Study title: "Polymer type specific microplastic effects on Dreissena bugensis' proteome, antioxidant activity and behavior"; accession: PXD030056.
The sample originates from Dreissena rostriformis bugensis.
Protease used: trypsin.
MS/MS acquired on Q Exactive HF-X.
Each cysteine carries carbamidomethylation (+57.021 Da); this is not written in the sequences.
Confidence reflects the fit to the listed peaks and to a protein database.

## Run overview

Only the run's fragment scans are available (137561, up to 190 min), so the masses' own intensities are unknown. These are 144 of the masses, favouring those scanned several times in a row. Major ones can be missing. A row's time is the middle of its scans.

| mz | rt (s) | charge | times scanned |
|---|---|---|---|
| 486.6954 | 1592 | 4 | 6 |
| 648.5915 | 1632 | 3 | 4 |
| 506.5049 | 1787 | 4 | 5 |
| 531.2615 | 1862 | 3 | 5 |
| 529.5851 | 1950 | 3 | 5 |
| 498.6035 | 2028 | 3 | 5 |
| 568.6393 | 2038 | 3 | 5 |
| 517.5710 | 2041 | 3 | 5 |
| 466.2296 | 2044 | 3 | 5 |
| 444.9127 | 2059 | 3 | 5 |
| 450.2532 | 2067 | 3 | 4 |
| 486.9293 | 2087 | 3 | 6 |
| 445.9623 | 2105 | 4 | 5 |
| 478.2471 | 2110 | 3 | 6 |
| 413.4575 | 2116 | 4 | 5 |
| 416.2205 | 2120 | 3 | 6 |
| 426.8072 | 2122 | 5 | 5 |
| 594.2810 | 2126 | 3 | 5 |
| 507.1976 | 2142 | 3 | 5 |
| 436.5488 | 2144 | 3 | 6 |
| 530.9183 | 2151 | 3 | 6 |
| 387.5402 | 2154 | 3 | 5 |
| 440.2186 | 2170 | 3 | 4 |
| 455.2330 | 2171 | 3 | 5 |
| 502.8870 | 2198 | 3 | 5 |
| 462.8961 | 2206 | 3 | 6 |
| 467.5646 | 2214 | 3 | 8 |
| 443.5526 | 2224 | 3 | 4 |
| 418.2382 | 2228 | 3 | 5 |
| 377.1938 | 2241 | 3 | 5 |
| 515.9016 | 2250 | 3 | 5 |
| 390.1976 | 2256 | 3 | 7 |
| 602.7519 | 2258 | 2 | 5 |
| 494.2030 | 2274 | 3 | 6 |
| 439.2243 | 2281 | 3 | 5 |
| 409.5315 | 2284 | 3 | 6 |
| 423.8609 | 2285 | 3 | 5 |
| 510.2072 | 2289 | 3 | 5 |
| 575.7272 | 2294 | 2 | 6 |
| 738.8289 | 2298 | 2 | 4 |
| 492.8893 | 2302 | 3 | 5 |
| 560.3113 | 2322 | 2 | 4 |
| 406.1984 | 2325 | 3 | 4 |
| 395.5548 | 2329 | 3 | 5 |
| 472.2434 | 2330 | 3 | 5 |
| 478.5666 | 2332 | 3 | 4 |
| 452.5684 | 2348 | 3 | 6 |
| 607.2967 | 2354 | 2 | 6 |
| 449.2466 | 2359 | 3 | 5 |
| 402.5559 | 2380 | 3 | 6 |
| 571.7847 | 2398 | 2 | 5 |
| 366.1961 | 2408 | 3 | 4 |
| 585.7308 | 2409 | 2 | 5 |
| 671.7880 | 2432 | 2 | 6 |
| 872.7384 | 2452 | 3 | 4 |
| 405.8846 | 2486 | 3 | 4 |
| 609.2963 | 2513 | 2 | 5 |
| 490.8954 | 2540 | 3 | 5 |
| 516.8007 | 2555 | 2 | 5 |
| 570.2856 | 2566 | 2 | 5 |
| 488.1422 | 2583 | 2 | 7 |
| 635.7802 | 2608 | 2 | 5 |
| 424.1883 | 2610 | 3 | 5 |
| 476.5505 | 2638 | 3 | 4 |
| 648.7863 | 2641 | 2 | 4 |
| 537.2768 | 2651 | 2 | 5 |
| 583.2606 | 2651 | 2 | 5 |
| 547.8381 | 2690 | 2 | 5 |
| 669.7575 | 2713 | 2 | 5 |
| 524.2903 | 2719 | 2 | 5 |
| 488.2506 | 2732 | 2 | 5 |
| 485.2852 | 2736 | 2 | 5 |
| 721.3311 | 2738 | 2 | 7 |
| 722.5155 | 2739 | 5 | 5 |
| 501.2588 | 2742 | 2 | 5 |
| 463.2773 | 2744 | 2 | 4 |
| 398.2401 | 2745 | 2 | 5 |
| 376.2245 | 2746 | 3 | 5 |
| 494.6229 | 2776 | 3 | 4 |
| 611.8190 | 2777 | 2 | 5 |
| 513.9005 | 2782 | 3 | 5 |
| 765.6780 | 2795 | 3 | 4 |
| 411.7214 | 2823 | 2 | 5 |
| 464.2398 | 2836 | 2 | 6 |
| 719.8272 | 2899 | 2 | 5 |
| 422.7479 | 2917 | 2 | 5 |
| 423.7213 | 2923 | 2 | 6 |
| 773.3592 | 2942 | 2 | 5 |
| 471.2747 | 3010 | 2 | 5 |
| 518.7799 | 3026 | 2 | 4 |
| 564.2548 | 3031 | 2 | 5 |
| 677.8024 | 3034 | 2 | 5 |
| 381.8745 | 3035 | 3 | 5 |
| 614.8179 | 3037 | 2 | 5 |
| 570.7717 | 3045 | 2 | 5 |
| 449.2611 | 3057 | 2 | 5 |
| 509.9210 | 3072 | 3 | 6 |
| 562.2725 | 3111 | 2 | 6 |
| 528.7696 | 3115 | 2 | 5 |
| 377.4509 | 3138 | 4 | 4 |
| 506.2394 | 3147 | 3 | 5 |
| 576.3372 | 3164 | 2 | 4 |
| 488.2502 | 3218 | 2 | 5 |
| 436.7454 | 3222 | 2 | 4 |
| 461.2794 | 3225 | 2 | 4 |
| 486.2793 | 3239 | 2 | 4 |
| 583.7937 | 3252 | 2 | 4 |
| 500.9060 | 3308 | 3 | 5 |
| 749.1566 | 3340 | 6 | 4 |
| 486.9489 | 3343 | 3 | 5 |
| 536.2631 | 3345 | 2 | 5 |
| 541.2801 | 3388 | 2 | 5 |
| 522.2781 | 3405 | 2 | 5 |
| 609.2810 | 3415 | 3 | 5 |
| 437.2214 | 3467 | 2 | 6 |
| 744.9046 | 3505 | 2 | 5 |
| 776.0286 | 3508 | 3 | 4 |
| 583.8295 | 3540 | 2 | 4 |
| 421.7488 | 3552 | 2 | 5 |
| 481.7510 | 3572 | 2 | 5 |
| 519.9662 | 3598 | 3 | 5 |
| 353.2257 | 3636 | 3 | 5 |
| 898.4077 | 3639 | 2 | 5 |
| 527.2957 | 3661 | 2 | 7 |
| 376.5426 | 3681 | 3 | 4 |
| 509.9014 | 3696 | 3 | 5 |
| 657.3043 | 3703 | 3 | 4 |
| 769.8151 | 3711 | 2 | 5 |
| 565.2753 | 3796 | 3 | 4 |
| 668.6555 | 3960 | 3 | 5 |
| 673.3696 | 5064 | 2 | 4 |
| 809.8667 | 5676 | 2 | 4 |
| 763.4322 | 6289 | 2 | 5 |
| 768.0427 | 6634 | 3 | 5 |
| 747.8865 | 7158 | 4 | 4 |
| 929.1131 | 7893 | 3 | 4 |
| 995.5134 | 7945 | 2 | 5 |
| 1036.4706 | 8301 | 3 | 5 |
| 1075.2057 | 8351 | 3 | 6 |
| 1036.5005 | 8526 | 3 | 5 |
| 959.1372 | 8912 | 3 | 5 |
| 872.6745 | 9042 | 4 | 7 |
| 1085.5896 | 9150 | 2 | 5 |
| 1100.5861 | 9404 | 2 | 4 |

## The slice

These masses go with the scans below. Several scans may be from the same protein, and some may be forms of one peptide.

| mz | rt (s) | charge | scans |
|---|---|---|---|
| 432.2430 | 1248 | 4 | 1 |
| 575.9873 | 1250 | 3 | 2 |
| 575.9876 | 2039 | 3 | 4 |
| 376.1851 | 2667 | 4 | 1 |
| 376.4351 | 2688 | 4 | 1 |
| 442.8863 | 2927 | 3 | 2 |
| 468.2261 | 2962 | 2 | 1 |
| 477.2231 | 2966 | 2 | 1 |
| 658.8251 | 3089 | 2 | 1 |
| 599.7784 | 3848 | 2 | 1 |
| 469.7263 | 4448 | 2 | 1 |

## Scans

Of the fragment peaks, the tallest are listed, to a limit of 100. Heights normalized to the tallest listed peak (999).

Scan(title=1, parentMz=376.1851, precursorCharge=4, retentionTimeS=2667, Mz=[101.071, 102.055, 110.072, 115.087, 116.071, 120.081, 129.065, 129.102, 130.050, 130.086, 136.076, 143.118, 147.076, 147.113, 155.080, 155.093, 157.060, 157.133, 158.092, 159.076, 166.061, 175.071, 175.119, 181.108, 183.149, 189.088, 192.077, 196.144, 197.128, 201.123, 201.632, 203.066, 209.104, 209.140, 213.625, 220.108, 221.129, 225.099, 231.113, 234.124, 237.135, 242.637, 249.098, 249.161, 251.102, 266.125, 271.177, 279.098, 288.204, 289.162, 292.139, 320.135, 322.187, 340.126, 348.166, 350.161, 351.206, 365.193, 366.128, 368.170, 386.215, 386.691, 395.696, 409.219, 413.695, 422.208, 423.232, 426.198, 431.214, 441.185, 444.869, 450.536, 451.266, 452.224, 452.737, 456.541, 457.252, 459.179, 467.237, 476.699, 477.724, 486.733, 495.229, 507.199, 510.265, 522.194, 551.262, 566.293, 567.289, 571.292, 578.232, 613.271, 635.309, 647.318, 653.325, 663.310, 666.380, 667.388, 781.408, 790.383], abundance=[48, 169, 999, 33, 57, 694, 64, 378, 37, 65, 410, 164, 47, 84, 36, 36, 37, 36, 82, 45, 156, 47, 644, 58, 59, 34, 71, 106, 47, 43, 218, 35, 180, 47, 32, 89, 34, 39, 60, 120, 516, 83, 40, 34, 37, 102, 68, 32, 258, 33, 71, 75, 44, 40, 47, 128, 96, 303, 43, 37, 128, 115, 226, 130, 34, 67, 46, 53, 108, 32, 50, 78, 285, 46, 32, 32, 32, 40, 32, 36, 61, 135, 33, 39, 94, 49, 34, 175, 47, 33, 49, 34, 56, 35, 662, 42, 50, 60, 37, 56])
Best match: VHQFEAHSDYIR, probability 99%
Protein: Uncharacterized protein (DPMN_161731, A0A9D4EQ55, Dreissena polymorpha)
Assignments:
ion	m/z
y1 +R	175.119
y2 +I	288.204
y3 +Y	451.266
y4 +D	566.293
y5 +S	653.325
y6 +H	790.383
y6++	395.696
y7++ +A	431.214
b2 +VH	237.135
b3 +Q	365.193
y1-NH3	158.092
y2-NH3	271.177
y5-H2O	635.309
y6-H2O++	386.691
y7-H2O++	422.208
y8-H2O++	486.733
b3-NH3	348.166
a2	209.140
int. SD-CO	175.071
int. AH-CO	181.108
int. SD	203.066
int. AH	209.104
int. HS	225.099
int. DY-CO	251.102
int. HQ	266.125
int. DY	279.098
int. HSD	340.126
int. SDY	366.128
Q immonium	101.071
E immonium	102.055
H immonium	110.072
F immonium	120.081
Y immonium	136.076

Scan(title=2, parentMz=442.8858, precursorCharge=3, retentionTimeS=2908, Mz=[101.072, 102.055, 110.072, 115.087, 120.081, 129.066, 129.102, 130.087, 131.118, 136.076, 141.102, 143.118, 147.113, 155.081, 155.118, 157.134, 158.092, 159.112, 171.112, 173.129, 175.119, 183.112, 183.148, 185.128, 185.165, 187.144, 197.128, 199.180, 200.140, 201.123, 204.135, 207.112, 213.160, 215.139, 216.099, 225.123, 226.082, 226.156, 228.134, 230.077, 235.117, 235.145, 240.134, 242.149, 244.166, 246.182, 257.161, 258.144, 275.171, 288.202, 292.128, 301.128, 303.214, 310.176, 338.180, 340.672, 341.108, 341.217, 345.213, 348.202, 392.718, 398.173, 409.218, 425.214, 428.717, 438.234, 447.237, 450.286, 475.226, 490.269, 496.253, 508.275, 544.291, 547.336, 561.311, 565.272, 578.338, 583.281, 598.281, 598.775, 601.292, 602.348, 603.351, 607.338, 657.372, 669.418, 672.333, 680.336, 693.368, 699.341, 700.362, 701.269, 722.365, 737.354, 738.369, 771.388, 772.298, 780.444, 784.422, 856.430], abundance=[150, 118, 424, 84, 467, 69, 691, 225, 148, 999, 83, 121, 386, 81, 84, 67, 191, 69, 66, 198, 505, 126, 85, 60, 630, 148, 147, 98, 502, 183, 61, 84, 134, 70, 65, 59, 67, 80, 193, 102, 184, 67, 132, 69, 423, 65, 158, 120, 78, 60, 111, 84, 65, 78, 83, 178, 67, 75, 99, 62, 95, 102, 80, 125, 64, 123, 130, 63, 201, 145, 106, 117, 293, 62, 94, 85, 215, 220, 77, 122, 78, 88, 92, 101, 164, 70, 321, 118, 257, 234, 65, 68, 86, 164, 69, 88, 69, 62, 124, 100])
Best match: LQDNYDQFRK, probability 99%
Protein: Tropomodulin (DPMN_023044, A0A9D4LKB8, Dreissena polymorpha)
Assignments:
ion	m/z
y1 +K	147.113
y2 +R	303.214
y3 +F	450.286
y4 +Q	578.338
y5 +D	693.368
y6 +Y	856.430
y6++	428.717
b2 +LQ	242.149
y1-H2O	129.102
y1-NH3	130.087
y4-NH3	561.311
y5-H2O++	338.180
y9-H2O++	598.281
y9-NH3++	598.775
b2-NH3	225.123
Q immonium	101.072
F immonium	120.081
Y immonium	136.076

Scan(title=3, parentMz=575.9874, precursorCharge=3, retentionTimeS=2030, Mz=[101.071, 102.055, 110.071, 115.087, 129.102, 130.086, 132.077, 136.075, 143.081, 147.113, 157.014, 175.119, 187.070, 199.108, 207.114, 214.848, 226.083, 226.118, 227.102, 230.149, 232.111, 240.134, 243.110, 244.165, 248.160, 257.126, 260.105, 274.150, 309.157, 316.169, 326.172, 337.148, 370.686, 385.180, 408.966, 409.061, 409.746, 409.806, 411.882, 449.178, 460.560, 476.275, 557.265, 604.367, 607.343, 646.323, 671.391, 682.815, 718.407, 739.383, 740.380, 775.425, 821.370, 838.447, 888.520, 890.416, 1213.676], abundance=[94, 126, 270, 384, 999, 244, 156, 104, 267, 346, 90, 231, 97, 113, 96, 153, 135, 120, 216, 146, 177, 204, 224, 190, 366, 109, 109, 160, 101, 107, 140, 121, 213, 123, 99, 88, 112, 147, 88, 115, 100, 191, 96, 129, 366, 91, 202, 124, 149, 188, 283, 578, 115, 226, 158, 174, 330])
Best match: unidentified

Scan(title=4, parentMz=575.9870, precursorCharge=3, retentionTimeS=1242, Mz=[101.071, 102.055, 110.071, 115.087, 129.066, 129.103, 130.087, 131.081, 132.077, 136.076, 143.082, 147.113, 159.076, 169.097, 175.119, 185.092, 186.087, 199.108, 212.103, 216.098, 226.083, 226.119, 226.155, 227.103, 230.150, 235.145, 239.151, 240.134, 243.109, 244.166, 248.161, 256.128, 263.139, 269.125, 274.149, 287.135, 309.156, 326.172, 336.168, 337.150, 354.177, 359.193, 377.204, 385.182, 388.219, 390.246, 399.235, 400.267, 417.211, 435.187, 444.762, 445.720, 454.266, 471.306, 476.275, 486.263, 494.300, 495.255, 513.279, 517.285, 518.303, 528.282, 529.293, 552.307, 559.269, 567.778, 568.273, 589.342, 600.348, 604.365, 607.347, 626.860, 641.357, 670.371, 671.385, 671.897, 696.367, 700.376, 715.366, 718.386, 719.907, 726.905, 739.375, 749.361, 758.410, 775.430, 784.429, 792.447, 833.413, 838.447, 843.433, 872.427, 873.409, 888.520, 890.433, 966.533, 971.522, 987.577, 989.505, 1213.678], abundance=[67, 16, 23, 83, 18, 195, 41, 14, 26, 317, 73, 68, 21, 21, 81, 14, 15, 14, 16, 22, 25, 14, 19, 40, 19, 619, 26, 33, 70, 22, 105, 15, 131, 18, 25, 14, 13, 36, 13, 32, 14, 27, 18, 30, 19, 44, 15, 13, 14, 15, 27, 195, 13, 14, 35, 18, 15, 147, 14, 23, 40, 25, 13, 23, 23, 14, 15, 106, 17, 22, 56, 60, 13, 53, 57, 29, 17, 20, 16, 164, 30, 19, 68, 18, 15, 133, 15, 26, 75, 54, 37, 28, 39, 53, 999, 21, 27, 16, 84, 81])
Best match: unidentified

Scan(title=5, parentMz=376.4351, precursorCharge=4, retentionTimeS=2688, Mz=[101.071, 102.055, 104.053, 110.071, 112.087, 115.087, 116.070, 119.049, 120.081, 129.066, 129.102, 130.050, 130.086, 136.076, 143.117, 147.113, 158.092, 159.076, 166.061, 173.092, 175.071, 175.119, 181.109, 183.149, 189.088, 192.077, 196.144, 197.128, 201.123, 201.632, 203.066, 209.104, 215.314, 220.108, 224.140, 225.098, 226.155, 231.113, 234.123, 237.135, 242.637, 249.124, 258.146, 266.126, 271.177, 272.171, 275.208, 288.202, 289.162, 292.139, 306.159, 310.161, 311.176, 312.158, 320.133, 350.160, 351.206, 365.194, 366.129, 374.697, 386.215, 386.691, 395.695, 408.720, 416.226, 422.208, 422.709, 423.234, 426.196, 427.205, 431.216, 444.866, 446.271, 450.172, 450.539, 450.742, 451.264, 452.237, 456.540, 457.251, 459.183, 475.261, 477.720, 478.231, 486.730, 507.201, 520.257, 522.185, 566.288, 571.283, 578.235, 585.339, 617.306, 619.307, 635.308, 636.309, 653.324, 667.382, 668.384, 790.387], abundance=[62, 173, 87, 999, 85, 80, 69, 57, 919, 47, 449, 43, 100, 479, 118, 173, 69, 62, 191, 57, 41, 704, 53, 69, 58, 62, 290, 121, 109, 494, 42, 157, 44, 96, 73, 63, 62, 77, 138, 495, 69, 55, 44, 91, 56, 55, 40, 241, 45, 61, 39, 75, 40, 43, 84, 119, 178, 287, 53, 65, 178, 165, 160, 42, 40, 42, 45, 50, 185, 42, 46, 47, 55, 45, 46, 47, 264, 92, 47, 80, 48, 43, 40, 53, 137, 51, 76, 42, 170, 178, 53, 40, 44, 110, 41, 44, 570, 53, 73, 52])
Best match: VHQFEAHSDYIR selected as M+1, probability 99%
Protein: Uncharacterized protein (DPMN_161731, A0A9D4EQ55, Dreissena polymorpha)
Assignments:
ion	m/z
y1 +R	175.119
y2 +I	288.202
y3 +Y	451.264
y4 +D	566.288
y5 +S	653.324
y6 +H	790.387
y6++	395.695
y7++ +A	431.216
b2 +VH	237.135
b3 +Q	365.194
y1-NH3	158.092
y2-NH3	271.177
y5-H2O	635.308
y6-H2O++	386.691
y7-H2O++	422.208
y8-H2O++	486.730
int. SD-CO	175.071
int. AH-CO	181.109
int. SD	203.066
int. AH	209.104
int. HS	225.098
int. HQ	266.126
int. SDY	366.129
Q immonium	101.071
E immonium	102.055
H immonium	110.071
R-NH3 immonium	112.087
F immonium	120.081
Y immonium	136.076
y7-H2O++ M+1	422.709
y5-H2O M+1	636.309

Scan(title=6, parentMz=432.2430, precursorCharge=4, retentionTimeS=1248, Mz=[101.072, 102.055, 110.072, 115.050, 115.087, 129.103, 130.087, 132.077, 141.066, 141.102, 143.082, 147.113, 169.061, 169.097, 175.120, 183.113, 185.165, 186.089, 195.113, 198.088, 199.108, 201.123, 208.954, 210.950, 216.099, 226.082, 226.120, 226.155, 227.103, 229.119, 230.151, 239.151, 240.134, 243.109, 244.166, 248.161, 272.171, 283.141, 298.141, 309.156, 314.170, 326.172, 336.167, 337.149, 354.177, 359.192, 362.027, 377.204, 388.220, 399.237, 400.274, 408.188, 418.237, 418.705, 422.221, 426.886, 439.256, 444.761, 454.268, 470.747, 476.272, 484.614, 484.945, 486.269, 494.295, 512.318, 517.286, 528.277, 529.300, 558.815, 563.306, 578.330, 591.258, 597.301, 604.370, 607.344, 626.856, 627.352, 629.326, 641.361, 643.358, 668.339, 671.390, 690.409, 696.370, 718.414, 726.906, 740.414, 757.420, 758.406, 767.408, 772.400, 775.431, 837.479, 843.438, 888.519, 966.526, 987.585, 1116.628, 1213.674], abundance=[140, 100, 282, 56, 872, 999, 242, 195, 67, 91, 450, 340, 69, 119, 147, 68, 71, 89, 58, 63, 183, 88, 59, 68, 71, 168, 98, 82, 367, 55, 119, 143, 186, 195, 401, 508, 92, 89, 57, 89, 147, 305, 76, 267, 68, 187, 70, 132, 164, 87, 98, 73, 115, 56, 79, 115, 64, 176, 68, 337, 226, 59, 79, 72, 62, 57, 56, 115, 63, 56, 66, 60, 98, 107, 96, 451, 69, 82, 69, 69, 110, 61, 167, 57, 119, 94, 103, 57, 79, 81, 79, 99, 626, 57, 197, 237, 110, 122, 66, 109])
Best match: no reliable match

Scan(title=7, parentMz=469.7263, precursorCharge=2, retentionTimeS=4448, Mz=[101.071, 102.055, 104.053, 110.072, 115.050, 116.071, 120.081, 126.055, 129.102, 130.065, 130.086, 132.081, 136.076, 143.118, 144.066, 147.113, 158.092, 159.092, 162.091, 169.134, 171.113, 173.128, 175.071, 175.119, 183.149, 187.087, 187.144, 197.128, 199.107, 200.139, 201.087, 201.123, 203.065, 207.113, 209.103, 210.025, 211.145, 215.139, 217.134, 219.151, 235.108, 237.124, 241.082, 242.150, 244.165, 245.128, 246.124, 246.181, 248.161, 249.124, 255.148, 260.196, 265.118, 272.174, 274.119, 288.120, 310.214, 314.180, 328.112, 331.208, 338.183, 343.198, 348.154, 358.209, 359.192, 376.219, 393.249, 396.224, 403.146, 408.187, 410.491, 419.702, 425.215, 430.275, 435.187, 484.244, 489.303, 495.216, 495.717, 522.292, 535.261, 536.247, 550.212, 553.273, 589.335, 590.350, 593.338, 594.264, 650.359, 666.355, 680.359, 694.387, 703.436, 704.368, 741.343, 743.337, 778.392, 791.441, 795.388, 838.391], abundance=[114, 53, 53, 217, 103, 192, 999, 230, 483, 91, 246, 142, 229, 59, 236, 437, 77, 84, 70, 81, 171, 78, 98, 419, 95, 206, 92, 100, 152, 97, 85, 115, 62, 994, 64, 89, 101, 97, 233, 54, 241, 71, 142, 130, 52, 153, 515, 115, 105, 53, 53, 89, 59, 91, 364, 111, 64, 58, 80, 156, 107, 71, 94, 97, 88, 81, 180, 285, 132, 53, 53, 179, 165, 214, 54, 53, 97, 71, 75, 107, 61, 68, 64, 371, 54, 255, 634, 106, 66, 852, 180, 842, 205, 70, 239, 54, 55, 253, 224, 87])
Best match: (ac)-TDSAEFVK, probability 99%
Protein: Tropomodulin (DPMN_023044, A0A9D4LKB8, Dreissena polymorpha)
Assignments:
ion	m/z
y1 +K	147.113
y2 +V	246.181
y3 +F	393.249
y4 +E	522.292
y6 +SA	680.359
y7 +D	795.388
b1 +(ac)-T	144.066
y1-H2O	129.102
y1-NH3	130.086
y3-NH3	376.219
b2-H2O	241.082
b3-H2O	328.112
a1	116.071
int. SAE	288.120
int. AEF	348.154
int. DSAE	403.146
int. SAEF	435.187
E immonium	102.055
F immonium	120.081

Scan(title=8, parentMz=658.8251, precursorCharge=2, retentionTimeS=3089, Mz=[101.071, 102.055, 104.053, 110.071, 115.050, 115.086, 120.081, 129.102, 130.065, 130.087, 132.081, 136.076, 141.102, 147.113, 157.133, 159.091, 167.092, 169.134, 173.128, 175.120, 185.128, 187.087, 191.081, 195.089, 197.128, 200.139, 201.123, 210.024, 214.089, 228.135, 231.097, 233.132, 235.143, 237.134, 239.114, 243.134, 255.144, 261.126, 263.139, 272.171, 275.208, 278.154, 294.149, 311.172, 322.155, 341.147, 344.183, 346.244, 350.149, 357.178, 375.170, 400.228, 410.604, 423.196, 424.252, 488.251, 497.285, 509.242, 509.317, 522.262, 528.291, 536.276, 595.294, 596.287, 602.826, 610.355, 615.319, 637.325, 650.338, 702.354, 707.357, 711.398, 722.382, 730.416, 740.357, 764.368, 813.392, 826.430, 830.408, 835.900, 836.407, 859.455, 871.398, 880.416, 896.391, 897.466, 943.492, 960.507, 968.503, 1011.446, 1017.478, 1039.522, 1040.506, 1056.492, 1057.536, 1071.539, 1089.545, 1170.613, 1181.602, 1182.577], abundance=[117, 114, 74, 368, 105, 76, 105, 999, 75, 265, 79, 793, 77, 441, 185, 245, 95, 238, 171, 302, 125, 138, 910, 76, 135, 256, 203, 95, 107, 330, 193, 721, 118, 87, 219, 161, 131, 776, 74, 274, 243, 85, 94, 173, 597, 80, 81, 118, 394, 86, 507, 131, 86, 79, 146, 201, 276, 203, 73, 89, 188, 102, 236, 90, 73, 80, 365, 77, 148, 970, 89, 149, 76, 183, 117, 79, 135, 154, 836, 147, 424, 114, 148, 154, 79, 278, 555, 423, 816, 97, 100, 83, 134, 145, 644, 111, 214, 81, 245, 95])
Best match: no confident match

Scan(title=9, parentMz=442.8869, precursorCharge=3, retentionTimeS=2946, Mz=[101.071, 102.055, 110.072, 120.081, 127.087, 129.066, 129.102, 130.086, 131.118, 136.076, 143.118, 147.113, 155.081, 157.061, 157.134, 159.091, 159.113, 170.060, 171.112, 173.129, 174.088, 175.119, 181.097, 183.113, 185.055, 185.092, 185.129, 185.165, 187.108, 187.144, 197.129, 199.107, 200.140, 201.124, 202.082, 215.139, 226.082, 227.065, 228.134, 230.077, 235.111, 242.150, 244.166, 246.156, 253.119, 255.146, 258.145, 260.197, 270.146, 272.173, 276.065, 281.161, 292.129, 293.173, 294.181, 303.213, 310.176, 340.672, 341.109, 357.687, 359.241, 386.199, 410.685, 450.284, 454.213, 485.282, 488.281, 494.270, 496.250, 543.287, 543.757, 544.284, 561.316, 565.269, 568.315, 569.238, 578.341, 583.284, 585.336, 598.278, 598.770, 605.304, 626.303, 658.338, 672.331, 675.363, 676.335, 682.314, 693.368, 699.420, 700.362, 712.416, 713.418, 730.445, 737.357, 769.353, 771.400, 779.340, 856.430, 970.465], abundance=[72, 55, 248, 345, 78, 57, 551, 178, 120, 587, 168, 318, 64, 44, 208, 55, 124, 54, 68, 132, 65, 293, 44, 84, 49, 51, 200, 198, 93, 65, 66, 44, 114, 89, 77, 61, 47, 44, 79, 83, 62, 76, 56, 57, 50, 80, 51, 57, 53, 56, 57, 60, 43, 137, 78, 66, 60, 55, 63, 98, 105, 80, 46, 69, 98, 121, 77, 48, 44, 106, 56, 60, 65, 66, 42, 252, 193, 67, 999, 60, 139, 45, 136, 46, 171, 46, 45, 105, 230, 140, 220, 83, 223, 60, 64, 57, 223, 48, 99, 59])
The same precursor as scan 2. Shared peaks include that scan's b2, y1, y2, y3, y4, y5 and y6.
Best match: LQDNYDQFRK, probability 99%
Protein: Tropomodulin (DPMN_023044, A0A9D4LKB8, Dreissena polymorpha)
Assignments:
ion	m/z
y1 +K	147.113
y2 +R	303.213
y3 +F	450.284
y4 +Q	578.341
y5 +D	693.368
y6 +Y	856.430
y7 +N	970.465
b2 +LQ	242.150
y1-H2O	129.102
y1-NH3	130.086
y4-NH3	561.316
y4-NH3++	281.161
y5-H2O	675.363
y5-NH3	676.335
y9-H2O++	598.278
y9-NH3++	598.770
Q immonium	101.071
F immonium	120.081
Y immonium	136.076

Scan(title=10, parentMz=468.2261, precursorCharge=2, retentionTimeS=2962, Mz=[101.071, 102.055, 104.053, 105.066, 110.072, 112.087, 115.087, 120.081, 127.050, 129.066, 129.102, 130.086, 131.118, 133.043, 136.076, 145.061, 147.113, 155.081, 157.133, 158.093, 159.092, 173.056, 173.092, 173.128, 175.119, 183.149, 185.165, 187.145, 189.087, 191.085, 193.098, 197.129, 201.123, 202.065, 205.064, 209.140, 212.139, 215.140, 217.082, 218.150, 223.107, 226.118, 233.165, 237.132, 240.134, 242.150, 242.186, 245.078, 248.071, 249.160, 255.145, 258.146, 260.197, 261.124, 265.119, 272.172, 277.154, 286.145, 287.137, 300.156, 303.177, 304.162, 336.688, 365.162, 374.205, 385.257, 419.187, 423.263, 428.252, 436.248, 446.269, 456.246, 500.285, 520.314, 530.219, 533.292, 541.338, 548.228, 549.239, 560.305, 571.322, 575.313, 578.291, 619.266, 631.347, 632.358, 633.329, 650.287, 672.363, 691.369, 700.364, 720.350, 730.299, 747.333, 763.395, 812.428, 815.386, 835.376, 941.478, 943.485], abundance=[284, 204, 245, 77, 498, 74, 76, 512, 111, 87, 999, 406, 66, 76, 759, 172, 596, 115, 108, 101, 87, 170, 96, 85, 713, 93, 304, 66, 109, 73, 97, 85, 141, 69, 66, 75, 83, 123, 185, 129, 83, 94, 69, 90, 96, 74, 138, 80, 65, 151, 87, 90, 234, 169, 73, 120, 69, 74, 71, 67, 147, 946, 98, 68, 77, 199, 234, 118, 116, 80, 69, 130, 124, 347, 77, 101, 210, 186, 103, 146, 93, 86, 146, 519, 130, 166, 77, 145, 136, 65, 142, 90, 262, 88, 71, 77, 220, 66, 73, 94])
Best match: not identified

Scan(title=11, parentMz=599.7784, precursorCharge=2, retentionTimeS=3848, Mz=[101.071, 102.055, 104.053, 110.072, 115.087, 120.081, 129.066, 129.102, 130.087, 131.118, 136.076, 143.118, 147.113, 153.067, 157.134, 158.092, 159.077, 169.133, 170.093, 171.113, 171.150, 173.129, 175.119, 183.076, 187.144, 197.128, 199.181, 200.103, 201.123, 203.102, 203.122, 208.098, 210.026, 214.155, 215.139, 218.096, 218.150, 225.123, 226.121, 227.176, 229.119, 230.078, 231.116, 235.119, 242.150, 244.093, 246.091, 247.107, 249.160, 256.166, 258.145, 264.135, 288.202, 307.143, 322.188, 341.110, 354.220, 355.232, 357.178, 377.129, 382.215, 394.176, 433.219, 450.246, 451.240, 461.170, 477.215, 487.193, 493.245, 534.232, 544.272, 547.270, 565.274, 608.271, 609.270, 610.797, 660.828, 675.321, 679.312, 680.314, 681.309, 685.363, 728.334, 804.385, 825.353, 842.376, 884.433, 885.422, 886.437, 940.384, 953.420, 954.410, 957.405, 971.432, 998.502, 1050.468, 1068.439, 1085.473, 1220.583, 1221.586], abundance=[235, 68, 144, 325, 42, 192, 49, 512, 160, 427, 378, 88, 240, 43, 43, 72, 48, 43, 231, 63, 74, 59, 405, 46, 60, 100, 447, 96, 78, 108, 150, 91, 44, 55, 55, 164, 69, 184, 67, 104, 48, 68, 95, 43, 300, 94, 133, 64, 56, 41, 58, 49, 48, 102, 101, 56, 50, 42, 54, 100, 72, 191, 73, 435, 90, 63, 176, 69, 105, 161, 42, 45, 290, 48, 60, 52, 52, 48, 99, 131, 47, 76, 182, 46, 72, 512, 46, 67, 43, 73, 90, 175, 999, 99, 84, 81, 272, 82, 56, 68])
Relative to scan 2, this peptide measures about 128.09 Da lighter. Recurring here: scan 2's b2. Shifted by that mass: that scan's y2 to 175.119 (y1 here), y3 to 322.188 (y2 here), y4 to 450.246 (y3 here), y5 to 565.274 (y4 here), y6 to 728.334 (y5 here).
Best match: LQDNYDQFR, probability 99%
Protein: Tropomodulin (DPMN_023044, A0A9D4LKB8, Dreissena polymorpha)
Assignments:
ion	m/z
y1 +R	175.119
y2 +F	322.188
y3 +Q	450.246
y4 +D	565.274
y5 +Y	728.334
y6 +N	842.376
y7 +D	957.405
y8 +Q	1085.473
b2 +LQ	242.150
b3 +D	357.178
y1-NH3	158.092
y3-NH3	433.219
y6-NH3	825.353
y7-NH3	940.384
y8-NH3	1068.439
y8-H2O++	534.232
b2-NH3	225.123
a2	214.155
Q immonium	101.071
F immonium	120.081
Y immonium	136.076

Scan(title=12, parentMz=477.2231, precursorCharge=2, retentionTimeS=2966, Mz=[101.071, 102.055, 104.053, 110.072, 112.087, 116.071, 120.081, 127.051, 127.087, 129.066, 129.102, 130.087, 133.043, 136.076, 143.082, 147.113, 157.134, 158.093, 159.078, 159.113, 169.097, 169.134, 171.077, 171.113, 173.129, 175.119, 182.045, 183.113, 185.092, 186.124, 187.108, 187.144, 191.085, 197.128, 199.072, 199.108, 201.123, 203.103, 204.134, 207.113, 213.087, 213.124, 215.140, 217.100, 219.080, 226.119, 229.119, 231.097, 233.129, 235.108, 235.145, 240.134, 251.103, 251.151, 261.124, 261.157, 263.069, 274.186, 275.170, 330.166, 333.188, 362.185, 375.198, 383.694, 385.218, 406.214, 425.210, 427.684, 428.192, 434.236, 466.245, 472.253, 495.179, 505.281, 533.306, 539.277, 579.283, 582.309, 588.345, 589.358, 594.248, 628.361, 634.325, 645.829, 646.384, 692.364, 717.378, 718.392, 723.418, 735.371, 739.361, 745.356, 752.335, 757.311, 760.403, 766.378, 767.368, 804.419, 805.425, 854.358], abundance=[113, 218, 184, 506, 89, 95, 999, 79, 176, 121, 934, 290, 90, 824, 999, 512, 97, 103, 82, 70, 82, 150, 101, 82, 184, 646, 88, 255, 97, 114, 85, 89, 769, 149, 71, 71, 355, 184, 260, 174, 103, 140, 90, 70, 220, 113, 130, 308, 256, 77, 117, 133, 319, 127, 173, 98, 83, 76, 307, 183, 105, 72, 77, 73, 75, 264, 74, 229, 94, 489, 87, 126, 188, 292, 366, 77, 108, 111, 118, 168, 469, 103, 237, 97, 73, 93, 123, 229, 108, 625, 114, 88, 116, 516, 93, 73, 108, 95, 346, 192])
Best match: SMTEVMAGK, probability 98%
Protein: Sulfide:quinone oxidoreductase, mitochondrial (DPMN_095651, A0A9D4L8D0, Dreissena polymorpha)
Assignments:
ion	m/z
y1 +K	147.113
y2 +G	204.134
y3 +A	275.170
y4 +M	406.214
y5 +V	505.281
y6 +E	634.325
y7 +T	735.371
b2 +SM	219.080
y1-H2O	129.102
y1-NH3	130.087
y2-H2O	186.124
y2-NH3	187.108
a2	191.085
E immonium	102.055
M immonium	104.053

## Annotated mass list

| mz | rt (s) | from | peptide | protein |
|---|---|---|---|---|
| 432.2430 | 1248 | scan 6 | not assigned | - |
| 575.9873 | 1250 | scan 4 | not assigned | - |
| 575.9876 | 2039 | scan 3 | not assigned | - |
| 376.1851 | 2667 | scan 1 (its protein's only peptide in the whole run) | VHQFEAHSDYIR | Uncharacterized protein (A0A9D4EQ55) (rests on one peptide) |
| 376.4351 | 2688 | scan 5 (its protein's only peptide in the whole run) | VHQFEAHSDYIR selected as M+1 | Uncharacterized protein (A0A9D4EQ55) (rests on one peptide) |
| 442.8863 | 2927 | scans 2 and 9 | LQDNYDQFRK | Tropomodulin (A0A9D4LKB8) |
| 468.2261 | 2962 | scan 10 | not assigned | - |
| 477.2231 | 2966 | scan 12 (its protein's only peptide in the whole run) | SMTEVMAGK | Sulfide:quinone oxidoreductase, mitochondrial (A0A9D4L8D0) (rests on one peptide) |
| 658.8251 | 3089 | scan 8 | not assigned | - |
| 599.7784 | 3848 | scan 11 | LQDNYDQFR | Tropomodulin (A0A9D4LKB8) |
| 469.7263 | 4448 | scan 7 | (ac)-TDSAEFVK | Tropomodulin (A0A9D4LKB8) |

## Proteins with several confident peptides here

- Scans 2, 7, 9 and 11: 3 peptides of Tropomodulin (DPMN_023044, A0A9D4LKB8, Dreissena polymorpha). These scans cover residues 2-9 and 346-355 of its 364 residues.